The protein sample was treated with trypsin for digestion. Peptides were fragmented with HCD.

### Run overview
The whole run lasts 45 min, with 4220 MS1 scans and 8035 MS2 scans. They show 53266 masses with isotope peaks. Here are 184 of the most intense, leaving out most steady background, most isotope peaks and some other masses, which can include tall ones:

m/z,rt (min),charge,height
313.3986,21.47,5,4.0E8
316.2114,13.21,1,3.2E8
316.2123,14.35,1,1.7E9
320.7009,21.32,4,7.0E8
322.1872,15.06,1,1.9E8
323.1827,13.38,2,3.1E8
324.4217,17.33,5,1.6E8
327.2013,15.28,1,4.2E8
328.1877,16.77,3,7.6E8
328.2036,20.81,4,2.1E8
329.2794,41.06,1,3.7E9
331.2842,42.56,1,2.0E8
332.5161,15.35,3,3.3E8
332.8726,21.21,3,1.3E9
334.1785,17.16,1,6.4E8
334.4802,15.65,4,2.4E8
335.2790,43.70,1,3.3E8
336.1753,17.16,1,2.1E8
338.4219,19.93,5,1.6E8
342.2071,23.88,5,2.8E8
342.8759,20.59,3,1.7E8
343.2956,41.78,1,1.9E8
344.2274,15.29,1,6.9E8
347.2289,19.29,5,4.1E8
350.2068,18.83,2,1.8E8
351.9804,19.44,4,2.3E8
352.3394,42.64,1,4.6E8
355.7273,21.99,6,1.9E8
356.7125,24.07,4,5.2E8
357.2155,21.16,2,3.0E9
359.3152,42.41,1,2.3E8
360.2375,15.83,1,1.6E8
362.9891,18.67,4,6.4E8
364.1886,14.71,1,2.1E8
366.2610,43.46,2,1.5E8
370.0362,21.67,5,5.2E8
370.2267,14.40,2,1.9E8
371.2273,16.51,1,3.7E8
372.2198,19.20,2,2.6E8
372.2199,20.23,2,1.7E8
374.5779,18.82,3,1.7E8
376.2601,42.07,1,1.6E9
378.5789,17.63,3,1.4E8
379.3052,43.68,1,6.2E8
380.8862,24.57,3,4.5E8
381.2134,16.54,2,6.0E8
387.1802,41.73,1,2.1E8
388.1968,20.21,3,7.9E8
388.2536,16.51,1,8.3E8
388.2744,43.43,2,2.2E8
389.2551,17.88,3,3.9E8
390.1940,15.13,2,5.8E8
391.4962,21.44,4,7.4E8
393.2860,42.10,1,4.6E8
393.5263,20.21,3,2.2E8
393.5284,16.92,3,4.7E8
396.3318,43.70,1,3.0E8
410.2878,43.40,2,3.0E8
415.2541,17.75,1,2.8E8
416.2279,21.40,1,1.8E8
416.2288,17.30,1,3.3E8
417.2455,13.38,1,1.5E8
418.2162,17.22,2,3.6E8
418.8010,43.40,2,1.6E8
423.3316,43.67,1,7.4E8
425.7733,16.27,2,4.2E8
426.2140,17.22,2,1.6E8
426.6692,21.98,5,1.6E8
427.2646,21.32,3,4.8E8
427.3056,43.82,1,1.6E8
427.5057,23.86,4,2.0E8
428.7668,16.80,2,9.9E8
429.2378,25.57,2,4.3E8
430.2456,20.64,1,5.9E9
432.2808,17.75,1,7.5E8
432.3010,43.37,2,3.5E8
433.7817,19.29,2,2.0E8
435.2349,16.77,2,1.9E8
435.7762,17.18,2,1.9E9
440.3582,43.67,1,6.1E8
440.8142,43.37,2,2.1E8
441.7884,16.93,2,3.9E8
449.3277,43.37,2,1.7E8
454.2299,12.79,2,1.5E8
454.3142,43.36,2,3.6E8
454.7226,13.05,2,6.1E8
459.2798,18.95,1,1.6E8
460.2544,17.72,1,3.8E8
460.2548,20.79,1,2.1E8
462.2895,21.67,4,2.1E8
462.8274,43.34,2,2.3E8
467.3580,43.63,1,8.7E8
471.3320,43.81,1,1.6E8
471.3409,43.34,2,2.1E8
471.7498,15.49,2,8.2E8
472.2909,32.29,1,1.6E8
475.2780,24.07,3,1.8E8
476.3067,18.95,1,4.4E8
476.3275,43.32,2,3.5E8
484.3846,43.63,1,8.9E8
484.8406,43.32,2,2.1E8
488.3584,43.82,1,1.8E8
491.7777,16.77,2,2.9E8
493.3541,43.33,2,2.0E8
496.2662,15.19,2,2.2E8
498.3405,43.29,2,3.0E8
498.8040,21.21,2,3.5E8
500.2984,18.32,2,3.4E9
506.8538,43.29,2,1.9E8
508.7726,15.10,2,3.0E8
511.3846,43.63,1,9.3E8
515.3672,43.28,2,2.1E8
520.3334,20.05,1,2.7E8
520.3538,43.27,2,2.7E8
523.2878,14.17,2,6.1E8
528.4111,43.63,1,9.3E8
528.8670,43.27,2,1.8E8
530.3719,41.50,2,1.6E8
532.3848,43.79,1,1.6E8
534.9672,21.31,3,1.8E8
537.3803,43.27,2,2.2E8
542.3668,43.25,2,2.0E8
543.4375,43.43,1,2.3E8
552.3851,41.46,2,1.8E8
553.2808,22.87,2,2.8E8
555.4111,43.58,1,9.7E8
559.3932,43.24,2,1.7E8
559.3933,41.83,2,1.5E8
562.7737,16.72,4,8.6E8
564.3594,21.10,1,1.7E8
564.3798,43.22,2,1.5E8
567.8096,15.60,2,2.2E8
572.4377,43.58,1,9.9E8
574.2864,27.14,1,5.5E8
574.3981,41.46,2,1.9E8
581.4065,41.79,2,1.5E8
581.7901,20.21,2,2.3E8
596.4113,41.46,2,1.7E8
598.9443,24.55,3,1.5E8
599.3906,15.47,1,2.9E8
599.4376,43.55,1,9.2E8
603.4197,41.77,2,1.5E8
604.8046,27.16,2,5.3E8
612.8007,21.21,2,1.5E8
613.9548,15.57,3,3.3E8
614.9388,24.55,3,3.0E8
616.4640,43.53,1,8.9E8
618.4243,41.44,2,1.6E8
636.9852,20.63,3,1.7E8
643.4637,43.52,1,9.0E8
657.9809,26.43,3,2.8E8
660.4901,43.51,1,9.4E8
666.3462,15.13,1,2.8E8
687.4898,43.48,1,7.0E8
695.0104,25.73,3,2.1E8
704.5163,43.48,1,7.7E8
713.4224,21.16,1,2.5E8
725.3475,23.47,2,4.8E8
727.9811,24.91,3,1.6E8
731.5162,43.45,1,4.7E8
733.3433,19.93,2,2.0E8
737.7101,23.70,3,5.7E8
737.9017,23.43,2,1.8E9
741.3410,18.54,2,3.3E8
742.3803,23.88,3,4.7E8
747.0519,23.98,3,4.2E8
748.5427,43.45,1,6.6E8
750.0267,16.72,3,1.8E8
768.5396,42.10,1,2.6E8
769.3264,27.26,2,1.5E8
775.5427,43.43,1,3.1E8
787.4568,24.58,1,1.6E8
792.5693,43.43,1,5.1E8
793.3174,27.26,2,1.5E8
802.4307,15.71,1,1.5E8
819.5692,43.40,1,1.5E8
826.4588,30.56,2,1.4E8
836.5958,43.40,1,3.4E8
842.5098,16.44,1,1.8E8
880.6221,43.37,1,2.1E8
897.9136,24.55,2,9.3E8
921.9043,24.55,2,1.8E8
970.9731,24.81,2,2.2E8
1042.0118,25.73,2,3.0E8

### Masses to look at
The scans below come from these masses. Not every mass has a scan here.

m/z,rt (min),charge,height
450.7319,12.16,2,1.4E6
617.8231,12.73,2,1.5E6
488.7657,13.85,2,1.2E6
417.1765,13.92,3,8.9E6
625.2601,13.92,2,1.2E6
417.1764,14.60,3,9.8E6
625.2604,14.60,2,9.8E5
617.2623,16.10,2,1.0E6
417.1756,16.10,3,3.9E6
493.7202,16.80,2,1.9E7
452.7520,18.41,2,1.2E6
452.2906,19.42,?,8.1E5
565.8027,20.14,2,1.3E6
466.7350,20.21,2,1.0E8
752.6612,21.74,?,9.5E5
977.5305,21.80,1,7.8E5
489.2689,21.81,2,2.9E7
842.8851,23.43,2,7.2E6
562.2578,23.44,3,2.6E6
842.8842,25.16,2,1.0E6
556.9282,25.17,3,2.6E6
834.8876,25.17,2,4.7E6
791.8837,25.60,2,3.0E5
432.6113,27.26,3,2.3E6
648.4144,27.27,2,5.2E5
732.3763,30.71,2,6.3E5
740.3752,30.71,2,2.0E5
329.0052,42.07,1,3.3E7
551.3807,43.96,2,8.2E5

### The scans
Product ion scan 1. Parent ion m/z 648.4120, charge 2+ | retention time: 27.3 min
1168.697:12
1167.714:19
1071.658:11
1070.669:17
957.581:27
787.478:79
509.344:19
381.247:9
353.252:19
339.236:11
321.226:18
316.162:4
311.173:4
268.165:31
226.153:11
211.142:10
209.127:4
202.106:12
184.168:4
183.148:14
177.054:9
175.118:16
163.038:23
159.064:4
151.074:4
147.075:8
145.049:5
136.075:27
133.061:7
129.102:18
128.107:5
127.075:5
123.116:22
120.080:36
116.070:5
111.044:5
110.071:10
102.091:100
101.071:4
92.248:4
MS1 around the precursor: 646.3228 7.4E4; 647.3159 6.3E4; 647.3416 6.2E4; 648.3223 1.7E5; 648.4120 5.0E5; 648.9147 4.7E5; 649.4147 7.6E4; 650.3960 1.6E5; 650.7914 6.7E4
Candidate: KPLGIPAFLAIR
Confidence: 0.70
Could also be: KPIGIPAFLAIR, 0.20
Fragment annotation (first sequence): y7 (787.478) | imm F (120.080) | int PLG (268.165) | y9 (957.581) | y11 (1167.714) | b5 (509.344) | b3-18 (321.226) | y10 (1070.669) | y1 (175.118) | b3 (339.236) | b2 (226.153) | int PLGI (381.247) | int PAF (316.162) | b2-17 (209.127)

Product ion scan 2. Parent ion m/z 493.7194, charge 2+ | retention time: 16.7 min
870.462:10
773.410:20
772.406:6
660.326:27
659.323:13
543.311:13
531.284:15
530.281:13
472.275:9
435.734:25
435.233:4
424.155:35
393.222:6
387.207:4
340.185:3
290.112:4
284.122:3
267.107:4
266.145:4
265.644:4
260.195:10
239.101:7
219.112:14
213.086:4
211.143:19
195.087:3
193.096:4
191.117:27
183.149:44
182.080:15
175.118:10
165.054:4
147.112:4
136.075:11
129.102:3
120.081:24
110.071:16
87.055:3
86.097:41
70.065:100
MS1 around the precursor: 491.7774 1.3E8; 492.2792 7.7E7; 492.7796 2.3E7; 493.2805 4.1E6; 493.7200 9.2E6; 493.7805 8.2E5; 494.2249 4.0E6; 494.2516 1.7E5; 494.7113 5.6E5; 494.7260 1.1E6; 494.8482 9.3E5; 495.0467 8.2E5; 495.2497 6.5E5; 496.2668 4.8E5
Candidate: HGDNPLNGY
Confidence: 0.60
Could also be: other, 0.40
Fragment annotation: imm P (70.065) | imm L/I (86.097) | b4 (424.155) | imm H (110.071) | y1 (182.080) | imm Y (136.075) | y2 (239.101) | b2 (195.087) | imm N (87.055)

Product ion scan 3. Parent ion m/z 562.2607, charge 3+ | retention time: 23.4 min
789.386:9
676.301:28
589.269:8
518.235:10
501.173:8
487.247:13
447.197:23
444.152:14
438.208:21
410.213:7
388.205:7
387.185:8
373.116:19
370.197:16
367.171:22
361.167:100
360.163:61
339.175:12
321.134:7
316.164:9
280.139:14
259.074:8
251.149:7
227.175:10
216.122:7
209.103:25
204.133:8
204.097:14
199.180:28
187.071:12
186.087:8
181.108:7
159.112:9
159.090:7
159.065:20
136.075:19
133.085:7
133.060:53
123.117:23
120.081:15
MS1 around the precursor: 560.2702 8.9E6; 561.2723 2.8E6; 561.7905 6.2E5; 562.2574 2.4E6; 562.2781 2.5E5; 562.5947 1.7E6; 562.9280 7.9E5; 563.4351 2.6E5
Candidate: EM[Oxidation]NAGYTLISAAHAGY
Confidence: 0.90
Fragment annotation: y7 (676.301) | y4 (447.197) | int SAAH (367.171) | imm Y (136.075) | b3-18 (373.116) | int AAH (280.139) | b4-18 (444.152) | y5 (518.235) | y8 (789.386) | y6 (589.269) | b2-18 (259.074) | b5-18 (501.173)

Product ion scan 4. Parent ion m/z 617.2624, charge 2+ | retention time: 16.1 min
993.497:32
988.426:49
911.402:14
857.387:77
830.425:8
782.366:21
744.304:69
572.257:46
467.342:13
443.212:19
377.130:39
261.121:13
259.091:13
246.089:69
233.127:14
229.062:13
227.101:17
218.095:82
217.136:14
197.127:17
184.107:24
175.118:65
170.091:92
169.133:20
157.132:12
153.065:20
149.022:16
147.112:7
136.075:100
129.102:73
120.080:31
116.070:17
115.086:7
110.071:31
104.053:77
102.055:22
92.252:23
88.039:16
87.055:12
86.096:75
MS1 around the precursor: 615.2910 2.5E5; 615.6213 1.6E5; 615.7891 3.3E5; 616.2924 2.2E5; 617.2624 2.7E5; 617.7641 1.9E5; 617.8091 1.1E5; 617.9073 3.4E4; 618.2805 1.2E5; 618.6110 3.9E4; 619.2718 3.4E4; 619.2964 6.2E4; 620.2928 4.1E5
Candidate: NMMLGDEHMR
Confidence: 0.99
Fragment annotation: a2 (218.095) | y7 (857.387) | imm M (104.053) | imm L/I (86.096) | b2 (246.089) | y6 (744.304) | y1 (175.118) | y8 (988.426) | y4 (572.257) | b3 (377.130) | imm H (110.071) | imm E (102.055) | y3 (443.212) | imm D (88.039) | b2-17 (229.062) | a1 (87.055)

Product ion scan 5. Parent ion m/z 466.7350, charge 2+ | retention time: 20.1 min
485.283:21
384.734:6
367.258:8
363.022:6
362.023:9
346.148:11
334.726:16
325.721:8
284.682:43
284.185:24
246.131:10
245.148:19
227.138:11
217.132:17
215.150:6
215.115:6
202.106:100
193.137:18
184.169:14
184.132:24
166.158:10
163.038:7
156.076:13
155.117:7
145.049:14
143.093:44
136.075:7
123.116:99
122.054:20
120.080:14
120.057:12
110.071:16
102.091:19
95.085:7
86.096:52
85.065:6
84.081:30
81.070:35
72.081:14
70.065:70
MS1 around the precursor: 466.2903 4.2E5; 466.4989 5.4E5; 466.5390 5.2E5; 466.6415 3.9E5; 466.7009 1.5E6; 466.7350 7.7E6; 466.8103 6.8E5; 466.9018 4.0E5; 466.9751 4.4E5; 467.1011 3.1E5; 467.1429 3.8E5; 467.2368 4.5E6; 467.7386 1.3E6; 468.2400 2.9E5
Candidate: unassigned

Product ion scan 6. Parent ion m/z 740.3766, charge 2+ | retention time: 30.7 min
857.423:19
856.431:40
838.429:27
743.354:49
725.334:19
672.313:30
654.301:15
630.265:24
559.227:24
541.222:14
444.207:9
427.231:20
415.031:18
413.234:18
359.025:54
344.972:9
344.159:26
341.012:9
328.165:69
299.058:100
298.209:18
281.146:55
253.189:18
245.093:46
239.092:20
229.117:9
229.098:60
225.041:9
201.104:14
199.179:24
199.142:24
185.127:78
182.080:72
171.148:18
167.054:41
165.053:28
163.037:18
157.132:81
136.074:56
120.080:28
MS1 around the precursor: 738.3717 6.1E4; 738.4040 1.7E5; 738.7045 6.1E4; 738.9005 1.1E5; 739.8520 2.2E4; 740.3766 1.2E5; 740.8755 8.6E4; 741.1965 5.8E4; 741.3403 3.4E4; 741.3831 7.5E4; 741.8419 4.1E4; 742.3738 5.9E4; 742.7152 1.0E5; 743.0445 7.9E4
Candidate: AIIDSADGLPM[Oxidation]VVY
Confidence: 0.98
Fragment annotation: a2 (157.132) | b2 (185.127) | y1 (182.080) | imm Y (136.074) | y2 (281.146) | b8 (743.354) | b9 (856.431) | b9-18 (838.429) | int PM[Oxidation]V (344.159) | b8-18 (725.334) | b3 (298.209) | b4 (413.234)

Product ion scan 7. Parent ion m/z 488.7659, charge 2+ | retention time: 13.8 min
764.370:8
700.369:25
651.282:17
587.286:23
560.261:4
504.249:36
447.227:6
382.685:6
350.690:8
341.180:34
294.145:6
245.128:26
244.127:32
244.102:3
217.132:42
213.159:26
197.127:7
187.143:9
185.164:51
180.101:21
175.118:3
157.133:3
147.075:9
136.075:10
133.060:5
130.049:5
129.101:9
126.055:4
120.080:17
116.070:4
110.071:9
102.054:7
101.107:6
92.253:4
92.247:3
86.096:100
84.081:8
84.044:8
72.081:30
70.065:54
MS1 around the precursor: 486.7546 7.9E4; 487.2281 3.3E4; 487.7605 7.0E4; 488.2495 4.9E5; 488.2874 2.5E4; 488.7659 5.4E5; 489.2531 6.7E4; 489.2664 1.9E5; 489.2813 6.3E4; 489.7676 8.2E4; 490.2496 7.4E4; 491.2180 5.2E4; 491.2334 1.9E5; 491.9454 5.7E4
Candidate: LVIM[Oxidation]GGSAGR
Confidence: 0.99
Fragment annotation: imm L/I (86.096) | a2 (185.164) | y6 (504.249) | imm V (72.081) | b2 (213.159) | y8-64 (700.369) | y7-64 (587.286) | y7 (651.282) | y8 (764.370) | y8-64^2 (350.690) | y8^2 (382.685) | y5 (447.227) | y1 (175.118)

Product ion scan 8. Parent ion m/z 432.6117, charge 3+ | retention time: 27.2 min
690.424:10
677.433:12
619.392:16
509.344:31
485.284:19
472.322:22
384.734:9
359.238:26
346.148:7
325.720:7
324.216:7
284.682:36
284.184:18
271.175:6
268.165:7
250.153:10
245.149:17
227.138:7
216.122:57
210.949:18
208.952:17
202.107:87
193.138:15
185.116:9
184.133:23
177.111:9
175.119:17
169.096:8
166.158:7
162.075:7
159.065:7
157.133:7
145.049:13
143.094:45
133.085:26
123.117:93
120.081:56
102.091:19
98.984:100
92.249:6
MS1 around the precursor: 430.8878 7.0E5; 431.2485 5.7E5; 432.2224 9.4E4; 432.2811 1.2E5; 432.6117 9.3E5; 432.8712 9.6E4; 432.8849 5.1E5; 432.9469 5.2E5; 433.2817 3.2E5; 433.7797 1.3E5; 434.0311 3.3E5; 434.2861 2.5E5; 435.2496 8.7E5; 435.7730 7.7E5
Candidate: KPLGIPAFLAIR
Confidence: 0.75
Could also be: KPIGIPAFLAIR, 0.20
Fragment annotation (first sequence): imm F (120.081) | b5 (509.344) | y3 (359.238) | y4 (472.322) | y1 (175.119) | y5 (619.392) | b7 (677.433) | y6 (690.424) | int PLG (268.165) | y2-17 (271.175)

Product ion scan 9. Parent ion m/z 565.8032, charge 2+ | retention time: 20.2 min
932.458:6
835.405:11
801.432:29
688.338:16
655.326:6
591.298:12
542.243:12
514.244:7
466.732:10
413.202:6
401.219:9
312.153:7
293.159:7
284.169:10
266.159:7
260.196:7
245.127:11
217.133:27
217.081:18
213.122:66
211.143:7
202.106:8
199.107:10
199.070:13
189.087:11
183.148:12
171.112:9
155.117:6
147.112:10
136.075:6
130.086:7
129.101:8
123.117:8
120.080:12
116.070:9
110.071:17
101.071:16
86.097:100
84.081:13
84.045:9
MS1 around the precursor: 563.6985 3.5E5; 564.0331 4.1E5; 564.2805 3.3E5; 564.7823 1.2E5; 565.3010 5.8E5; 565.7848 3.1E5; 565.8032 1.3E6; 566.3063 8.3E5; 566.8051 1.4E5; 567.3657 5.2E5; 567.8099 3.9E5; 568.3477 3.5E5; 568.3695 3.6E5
Candidate: DTIPLSDEIK
Confidence: 0.99
Fragment annotation: imm L/I (86.097) | y7 (801.432) | b2 (217.081) | imm K-17 (84.081) | b2-18 (199.070) | y5 (591.298) | int PLSDE (542.243) | a2 (189.087) | y1 (147.112) | y7^2 (401.219) | imm E-18 (84.045) | y1-18 (129.101) | y1-17 (130.086) | y2 (260.196) | b3-18 (312.153) | int PLSD (413.202) | int PLSDEI (655.326)

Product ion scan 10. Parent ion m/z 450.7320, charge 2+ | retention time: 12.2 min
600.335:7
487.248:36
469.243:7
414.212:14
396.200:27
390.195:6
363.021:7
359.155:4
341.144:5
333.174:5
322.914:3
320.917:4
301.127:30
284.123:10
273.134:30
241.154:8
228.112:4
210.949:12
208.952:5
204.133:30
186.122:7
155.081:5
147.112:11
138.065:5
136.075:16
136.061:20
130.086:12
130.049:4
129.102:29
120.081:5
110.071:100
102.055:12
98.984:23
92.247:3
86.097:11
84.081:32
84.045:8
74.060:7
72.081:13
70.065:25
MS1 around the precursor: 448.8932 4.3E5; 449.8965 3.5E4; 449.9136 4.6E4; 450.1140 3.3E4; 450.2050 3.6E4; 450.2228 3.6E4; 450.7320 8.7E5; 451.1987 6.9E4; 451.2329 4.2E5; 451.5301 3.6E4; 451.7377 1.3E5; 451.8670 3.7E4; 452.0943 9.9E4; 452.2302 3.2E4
Candidate: HYIPGEGK
Confidence: 0.99
Fragment annotation: imm H (110.071) | y5 (487.248) | imm K-17 (84.081) | a2 (273.134) | b2 (301.127) | y2 (204.133) | y1-18 (129.102) | b3-18 (396.200) | imm P (70.065) | imm Y (136.075) | b3 (414.212) | imm E (102.055) | y1-17 (130.086) | y1 (147.112) | imm L/I (86.097) | int PGE (284.123) | imm E-18 (84.045) | y5-18 (469.243) | y2-18 (186.122) | y6 (600.335) | y4 (390.195) | int PGEG (341.144) | y3 (333.174) | int PG (155.081)

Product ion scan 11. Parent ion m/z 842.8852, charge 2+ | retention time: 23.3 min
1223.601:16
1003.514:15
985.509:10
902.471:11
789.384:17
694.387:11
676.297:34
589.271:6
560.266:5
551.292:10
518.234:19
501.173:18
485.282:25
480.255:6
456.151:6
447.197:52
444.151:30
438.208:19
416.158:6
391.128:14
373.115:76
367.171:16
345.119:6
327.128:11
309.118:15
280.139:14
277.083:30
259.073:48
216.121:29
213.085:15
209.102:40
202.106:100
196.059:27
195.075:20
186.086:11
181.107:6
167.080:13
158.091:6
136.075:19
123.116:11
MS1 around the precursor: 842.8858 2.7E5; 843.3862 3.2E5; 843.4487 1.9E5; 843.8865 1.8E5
The same neutral mass as scan 3, in a different charge state and at about the same time. Shared peaks include that scan's y4, y5, y6, y7 and y8.
Candidate: EM[Oxidation]NAGYTLISAAHAGY
Confidence: 0.99
Fragment annotation: b3-18 (373.115) | y4 (447.197) | b2-18 (259.073) | int AH (209.102) | y7 (676.297) | b4-18 (444.151) | b2 (277.083) | imm Y (136.075) | y5 (518.234) | b5-18 (501.173) | y8 (789.384) | y12 (1223.601) | int SAAH (367.171) | y10 (1003.514) | b2-64 (213.085) | int AAH (280.139) | b3 (391.128) | int NA (186.086) | y9 (902.471) | b3-64 (327.128) | y10-18 (985.509) | y6 (589.271) | int AH-28 (181.107) | int NA-28 (158.091)

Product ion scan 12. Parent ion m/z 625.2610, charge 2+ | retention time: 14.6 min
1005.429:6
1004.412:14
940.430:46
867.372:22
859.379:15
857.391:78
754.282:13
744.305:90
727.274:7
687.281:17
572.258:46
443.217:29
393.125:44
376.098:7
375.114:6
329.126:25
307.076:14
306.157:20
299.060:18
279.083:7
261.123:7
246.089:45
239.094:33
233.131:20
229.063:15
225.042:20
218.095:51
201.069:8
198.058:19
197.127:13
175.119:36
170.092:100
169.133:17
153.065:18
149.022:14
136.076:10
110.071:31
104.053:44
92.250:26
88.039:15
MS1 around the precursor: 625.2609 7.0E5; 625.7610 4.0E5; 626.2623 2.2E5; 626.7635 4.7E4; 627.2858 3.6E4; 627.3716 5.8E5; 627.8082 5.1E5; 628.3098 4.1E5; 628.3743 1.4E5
Compared with scan 4, this peptide measures about 16.00 Da heavier. Shared peaks include that scan's b2, y1, y3, y4, y6 and y7. Moved by the same mass: scan 4's b3 to 393.125, y8 to 1004.412.
Candidate: NMM[Oxidation]LGDEHMR
Confidence: 0.99
Fragment annotation: y6 (744.305) | y7 (857.391) | a2 (218.095) | y4 (572.258) | y8-64 (940.430) | b2 (246.089) | b3 (393.125) | imm M (104.053) | y1 (175.119) | imm H (110.071) | y3 (443.217) | b3-64 (329.126) | y2 (306.157) | int M[Oxidation]L-28 (233.131) | y5 (687.281) | b2-17 (229.063) | imm D (88.039) | y8 (1004.412) | int M[Oxidation]L (261.123) | int MM[Oxidation] (279.083) | y6-17 (727.274) | b3-17 (376.098) | b3-18 (375.114)

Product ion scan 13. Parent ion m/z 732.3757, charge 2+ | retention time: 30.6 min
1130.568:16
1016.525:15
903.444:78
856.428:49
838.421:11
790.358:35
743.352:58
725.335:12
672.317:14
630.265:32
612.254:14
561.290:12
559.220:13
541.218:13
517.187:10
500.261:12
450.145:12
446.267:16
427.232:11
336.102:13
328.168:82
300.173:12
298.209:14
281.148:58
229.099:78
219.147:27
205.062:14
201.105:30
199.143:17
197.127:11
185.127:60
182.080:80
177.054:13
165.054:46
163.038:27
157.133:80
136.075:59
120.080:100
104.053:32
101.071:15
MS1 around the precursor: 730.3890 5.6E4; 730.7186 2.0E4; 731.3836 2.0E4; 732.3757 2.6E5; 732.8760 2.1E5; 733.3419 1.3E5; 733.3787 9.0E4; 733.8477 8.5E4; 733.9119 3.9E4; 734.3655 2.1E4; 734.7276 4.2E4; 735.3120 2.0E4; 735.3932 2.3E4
Relative to scan 6, this peptide measures about 16.00 Da lighter. Shared peaks include scan 6's b2, b3, b8, b9, y1 and y2.
Candidate: AIIDSADGLPMVVY
Confidence: 0.90
Fragment annotation: int PMV (328.168) | a2 (157.133) | y1 (182.080) | b2 (185.127) | imm Y (136.075) | y2 (281.148) | b8 (743.352) | b9 (856.428) | imm M (104.053) | b3 (298.209) | b8-18 (725.335) | int PMVV (427.232) | b9-18 (838.421)

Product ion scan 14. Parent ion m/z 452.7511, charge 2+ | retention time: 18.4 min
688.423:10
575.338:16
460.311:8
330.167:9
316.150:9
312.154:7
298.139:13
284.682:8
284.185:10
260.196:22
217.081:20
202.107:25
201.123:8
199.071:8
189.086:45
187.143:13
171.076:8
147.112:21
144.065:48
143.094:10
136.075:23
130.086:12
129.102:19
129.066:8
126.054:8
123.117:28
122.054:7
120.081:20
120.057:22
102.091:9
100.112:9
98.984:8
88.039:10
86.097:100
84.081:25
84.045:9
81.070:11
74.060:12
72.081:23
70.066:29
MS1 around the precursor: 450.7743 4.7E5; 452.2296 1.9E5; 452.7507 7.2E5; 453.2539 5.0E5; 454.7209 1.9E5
Candidate: DTIDTVLK
Confidence: 0.99
Fragment annotation: imm L/I (86.097) | a2 (189.086) | imm K-17 (84.081) | imm V (72.081) | y2 (260.196) | y1 (147.112) | b2 (217.081) | y1-18 (129.102) | y5 (575.338) | int DTV-18 (298.139) | y1-17 (130.086) | imm T (74.060) | a1 (88.039) | y6 (688.423) | b3 (330.167) | int DTV (316.150) | y4 (460.311) | b2-18 (199.071) | int TV (201.123) | b3-18 (312.154)

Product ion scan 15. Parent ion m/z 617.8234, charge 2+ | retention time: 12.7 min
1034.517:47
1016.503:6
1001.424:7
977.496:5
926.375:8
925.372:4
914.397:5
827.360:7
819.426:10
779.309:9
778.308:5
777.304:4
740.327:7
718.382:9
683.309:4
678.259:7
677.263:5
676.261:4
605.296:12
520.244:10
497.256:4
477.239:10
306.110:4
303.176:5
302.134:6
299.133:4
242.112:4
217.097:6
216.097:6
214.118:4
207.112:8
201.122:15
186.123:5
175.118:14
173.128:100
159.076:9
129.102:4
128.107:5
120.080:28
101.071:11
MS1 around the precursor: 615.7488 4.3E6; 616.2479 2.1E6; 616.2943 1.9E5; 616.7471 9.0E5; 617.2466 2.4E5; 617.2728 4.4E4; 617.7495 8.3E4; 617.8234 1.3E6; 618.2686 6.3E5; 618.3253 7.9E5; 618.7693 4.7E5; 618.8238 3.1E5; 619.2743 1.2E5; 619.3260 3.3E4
Candidate: TVGGTTLQSQSR
Confidence: 0.99
Fragment annotation: a2 (173.128) | y10 (1034.517) | b2 (201.122) | y1 (175.118) | y5 (605.296) | imm Q (101.071) | y7 (819.426) | y4 (477.239) | int GT (159.076) | y6 (718.382) | y10-18 (1016.503) | int QS (216.097) | y9 (977.496) | int VGG (214.118)

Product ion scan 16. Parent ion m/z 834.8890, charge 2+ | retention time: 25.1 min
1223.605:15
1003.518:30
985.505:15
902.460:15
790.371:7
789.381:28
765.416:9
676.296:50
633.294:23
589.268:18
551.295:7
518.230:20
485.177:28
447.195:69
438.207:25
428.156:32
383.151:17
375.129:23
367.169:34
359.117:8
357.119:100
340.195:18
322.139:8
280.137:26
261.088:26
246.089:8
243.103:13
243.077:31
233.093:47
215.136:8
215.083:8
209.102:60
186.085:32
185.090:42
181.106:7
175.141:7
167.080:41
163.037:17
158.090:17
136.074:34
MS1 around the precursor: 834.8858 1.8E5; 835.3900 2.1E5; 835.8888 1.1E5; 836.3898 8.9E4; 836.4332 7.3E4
Against scan 11, this peptide measures about 15.99 Da lighter. Shared peaks include scan 11's y4, y5, y6, y7, y8, y9, y10 and y12. Moved by the same mass: that scan's b2 to 261.088, b3 to 375.129.
Candidate: EMNAGYTLISAAHAGY
Confidence: 0.99
Fragment annotation: b3-18 (357.119) | y4 (447.195) | int AH (209.102) | y7 (676.296) | a2 (233.093) | int SAAH (367.169) | imm Y (136.074) | b4-18 (428.156) | int NA (186.085) | b2-18 (243.077) | y10 (1003.518) | b5-18 (485.177) | y8 (789.381) | int AAH (280.137) | b2 (261.088) | b3 (375.129) | y5 (518.230) | y6 (589.268) | int NA-28 (158.090) | y10-18 (985.505) | y9 (902.460) | y12 (1223.605) | int TL (215.136) | int GYT (322.139) | int MN (246.089) | int AH-28 (181.106)

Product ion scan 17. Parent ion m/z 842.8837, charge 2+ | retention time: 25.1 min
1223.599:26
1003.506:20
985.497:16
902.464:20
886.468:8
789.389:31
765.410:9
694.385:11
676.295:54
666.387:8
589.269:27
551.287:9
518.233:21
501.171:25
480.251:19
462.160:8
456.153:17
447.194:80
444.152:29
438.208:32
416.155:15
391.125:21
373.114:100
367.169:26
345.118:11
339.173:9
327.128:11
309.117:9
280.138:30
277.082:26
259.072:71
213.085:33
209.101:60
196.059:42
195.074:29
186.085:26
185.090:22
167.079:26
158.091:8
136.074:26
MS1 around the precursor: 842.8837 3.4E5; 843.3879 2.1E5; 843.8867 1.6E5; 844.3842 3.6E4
Same precursor as scan 11, but 2 min later. The peaks in common include scan 11's y4, y5, y6, y7, y8, y9, y10 and y12.
Candidate: EM[Oxidation]NAGYTLISAAHAGY
Confidence: 0.99
Fragment annotation: b3-18 (373.114) | y4 (447.194) | b2-18 (259.072) | int AH (209.101) | y7 (676.295) | b2-64 (213.085) | y8 (789.389) | int AAH (280.138) | b4-18 (444.152) | y6 (589.269) | imm Y (136.074) | int SAAH (367.169) | int NA (186.085) | y12 (1223.599) | b2 (277.082) | b5-18 (501.171) | y5 (518.233) | b3 (391.125) | y9 (902.464) | y10 (1003.506) | y10-18 (985.497) | b3-64 (327.128) | int NA-28 (158.091) | b4 (462.160)

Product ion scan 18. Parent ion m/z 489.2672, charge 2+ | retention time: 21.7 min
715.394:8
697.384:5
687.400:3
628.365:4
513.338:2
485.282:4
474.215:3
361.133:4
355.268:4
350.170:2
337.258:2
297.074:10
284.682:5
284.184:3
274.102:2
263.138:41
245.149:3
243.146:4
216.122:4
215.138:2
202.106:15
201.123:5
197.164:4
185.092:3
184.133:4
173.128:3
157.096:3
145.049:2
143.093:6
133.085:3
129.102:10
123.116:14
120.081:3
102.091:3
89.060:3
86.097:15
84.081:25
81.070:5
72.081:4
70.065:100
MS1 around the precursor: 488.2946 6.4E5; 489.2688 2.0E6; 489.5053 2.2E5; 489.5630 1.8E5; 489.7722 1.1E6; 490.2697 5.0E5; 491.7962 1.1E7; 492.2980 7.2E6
Candidate: KLLTGDSPF
Confidence: 0.95
Fragment annotation: imm P (70.065) | y2 (263.138) | imm K-17 (84.081) | imm L/I (86.097) | b7 (715.394) | b7-18 (697.384) | int TGDS (361.133) | b6 (628.365) | b3 (355.268) | int SP-28 (157.096) | imm F (120.081) | int SP (185.092) | a7 (687.400) | b3-18 (337.258) | b5 (513.338) | int LT (215.138) | int TGD (274.102) | y3 (350.170)

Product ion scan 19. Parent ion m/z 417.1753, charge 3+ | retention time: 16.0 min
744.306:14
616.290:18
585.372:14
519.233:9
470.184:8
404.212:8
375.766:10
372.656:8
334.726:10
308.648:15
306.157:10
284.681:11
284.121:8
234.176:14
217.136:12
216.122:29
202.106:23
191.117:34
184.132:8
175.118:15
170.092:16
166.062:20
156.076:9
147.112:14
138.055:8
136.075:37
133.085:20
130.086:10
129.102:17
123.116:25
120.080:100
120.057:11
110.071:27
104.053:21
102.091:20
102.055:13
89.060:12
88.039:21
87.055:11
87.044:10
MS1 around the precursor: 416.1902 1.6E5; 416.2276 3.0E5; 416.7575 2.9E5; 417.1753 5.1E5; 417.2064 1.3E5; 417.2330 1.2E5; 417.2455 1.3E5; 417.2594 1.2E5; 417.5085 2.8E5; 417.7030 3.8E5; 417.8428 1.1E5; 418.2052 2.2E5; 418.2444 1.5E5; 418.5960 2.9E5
Candidate: NMM[Oxidation]LGDEHMR
Confidence: 0.25
Could also be: NM[Oxidation]MLGDEHMR, 0.10; other, 0.65
Fragment annotation (first sequence): imm H (110.071) | imm M (104.053) | imm D (88.039) | y1 (175.118) | y6 (744.306) | imm E (102.055) | a1 (87.055) | y2 (306.157) | y6^2 (372.656)

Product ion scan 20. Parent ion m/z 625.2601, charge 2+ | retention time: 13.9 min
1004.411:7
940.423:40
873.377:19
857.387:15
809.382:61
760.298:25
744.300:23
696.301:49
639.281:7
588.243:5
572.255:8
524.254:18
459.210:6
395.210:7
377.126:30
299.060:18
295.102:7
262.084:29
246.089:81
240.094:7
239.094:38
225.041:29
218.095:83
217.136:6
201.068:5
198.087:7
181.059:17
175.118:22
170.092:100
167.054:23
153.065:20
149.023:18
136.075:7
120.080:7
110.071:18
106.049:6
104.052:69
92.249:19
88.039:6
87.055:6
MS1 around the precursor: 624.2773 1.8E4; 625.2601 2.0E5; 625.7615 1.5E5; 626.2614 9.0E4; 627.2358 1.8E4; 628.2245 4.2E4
The same precursor as scan 12. A modification may sit on another residue here, which would move the fragments between the two sites. Shared peaks include that scan's b2, y1 and y8.
Candidate: NMMLGDEHM[Oxidation]R
Confidence: 0.95
Fragment annotation: a2 (218.095) | b2 (246.089) | imm M (104.052) | y7-64 (809.382) | y6-64 (696.301) | y8-64 (940.423) | b3 (377.126) | y6 (760.298) | y1 (175.118) | y7 (873.377) | imm H (110.071) | y4-64 (524.254) | y5-64 (639.281) | y3-64 (395.210) | y8 (1004.411) | imm D (88.039) | a1 (87.055) | y3 (459.210)

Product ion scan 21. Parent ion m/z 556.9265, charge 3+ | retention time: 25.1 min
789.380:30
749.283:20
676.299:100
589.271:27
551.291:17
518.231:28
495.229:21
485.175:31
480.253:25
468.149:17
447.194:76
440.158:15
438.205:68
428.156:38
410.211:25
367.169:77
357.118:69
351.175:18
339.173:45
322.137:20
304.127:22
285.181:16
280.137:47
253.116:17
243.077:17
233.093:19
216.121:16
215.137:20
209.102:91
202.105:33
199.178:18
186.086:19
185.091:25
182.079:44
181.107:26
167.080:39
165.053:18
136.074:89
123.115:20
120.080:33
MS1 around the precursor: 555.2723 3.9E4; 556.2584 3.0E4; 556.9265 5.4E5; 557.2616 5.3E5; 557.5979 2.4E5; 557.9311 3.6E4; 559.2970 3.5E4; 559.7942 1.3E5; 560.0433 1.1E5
Same neutral mass as scan 16, in a different charge state and at about the same time. The peaks in common include that scan's y4, y5, y6, y7 and y8.
Candidate: EMNAGYTLISAAHAGY
Confidence: 0.90
Fragment annotation: y7 (676.299) | int AH (209.102) | imm Y (136.074) | int SAAH (367.169) | y4 (447.194) | b3-18 (357.118) | int AAH (280.137) | y1 (182.079) | b4-18 (428.156) | b5-18 (485.175) | y8 (789.380) | y5 (518.231) | y6 (589.271) | int AH-28 (181.107) | int GYT-18 (304.127) | b7-18 (749.283) | int TL (215.137) | int GYT (322.137) | a2 (233.093) | int NA (186.086) | int AAHA (351.175) | b2-18 (243.077)

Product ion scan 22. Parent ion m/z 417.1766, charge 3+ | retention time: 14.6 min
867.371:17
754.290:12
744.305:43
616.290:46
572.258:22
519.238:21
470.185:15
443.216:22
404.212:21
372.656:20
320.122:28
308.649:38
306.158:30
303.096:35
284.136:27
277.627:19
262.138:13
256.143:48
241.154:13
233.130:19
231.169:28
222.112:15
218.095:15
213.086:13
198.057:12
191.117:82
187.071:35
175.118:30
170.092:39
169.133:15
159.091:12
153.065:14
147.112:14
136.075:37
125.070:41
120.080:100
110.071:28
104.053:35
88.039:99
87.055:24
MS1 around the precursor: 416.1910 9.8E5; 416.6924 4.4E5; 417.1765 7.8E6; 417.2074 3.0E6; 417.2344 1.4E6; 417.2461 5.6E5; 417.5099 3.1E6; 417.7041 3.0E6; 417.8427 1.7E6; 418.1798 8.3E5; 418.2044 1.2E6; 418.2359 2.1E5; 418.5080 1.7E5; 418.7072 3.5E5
The same neutral mass as scan 12, at another charge and at about the same time. Recurring here: that scan's y1, y2, y3, y4 and y6.
Candidate: NMM[Oxidation]LGDEHMR
Confidence: 0.70
Could also be: NM[Oxidation]MLGDEHMR, 0.25
Fragment annotation (first sequence): imm D (88.039) | y6 (744.305) | imm M (104.053) | y1 (175.118) | y2 (306.158) | imm H (110.071) | a1 (87.055) | y3 (443.216) | y4 (572.258) | y6^2 (372.656) | y4-18^2 (277.627) | a2 (218.095) | y3^2 (222.112)

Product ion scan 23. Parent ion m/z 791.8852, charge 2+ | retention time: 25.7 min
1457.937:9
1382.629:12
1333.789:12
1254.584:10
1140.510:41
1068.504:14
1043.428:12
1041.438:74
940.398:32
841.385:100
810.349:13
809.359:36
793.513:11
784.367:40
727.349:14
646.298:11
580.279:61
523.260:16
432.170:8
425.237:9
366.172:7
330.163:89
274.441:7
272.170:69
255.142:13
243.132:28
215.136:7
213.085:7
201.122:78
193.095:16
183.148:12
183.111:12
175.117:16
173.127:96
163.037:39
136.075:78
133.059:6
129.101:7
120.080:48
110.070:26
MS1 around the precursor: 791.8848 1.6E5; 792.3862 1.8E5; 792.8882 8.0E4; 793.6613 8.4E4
Candidate: TVELVTMYMNEPR
Confidence: 0.99
Fragment annotation: a2 (173.127) | b3 (330.163) | imm Y (136.075) | b2 (201.122) | y8 (1041.438) | y2 (272.170) | y9 (1140.510) | y6 (809.359) | y7 (940.398) | int EL (243.132) | y1 (175.117) | b9 (1068.504) | y2-17 (255.142) | b2-18 (183.111) | y11 (1382.629) | y5 (646.298) | b4-18 (425.237) | int EL-28 (215.136)

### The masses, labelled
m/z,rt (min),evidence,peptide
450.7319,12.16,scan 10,HYIPGEGK
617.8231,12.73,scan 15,TVGGTTLQSQSR
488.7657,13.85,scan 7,LVIM[Oxidation]GGSAGR
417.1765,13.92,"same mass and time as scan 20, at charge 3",NMMLGDEHM[Oxidation]R
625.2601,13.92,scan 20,NMMLGDEHM[Oxidation]R
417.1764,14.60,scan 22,NMM[Oxidation]LGDEHMR (site uncertain)
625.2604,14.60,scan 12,NMM[Oxidation]LGDEHMR
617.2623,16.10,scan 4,NMMLGDEHMR
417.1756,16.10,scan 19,NMM[Oxidation]LGDEHMR (only a guess)
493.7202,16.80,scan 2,HGDNPLNGY (uncertain)
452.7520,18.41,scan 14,DTIDTVLK
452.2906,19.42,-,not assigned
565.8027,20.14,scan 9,DTIPLSDEIK
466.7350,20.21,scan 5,not assigned
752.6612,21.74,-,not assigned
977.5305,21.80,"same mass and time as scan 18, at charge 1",KLLTGDSPF
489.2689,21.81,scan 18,KLLTGDSPF
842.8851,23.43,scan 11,EM[Oxidation]NAGYTLISAAHAGY
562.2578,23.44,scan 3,EM[Oxidation]NAGYTLISAAHAGY
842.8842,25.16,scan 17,EM[Oxidation]NAGYTLISAAHAGY
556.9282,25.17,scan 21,EMNAGYTLISAAHAGY
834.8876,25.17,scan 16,EMNAGYTLISAAHAGY
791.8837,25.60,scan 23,TVELVTMYMNEPR
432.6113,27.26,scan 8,KPLGIPAFLAIR (I or L uncertain)
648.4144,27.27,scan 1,KPLGIPAFLAIR (I or L uncertain)
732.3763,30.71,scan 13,AIIDSADGLPMVVY
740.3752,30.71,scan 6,AIIDSADGLPM[Oxidation]VVY
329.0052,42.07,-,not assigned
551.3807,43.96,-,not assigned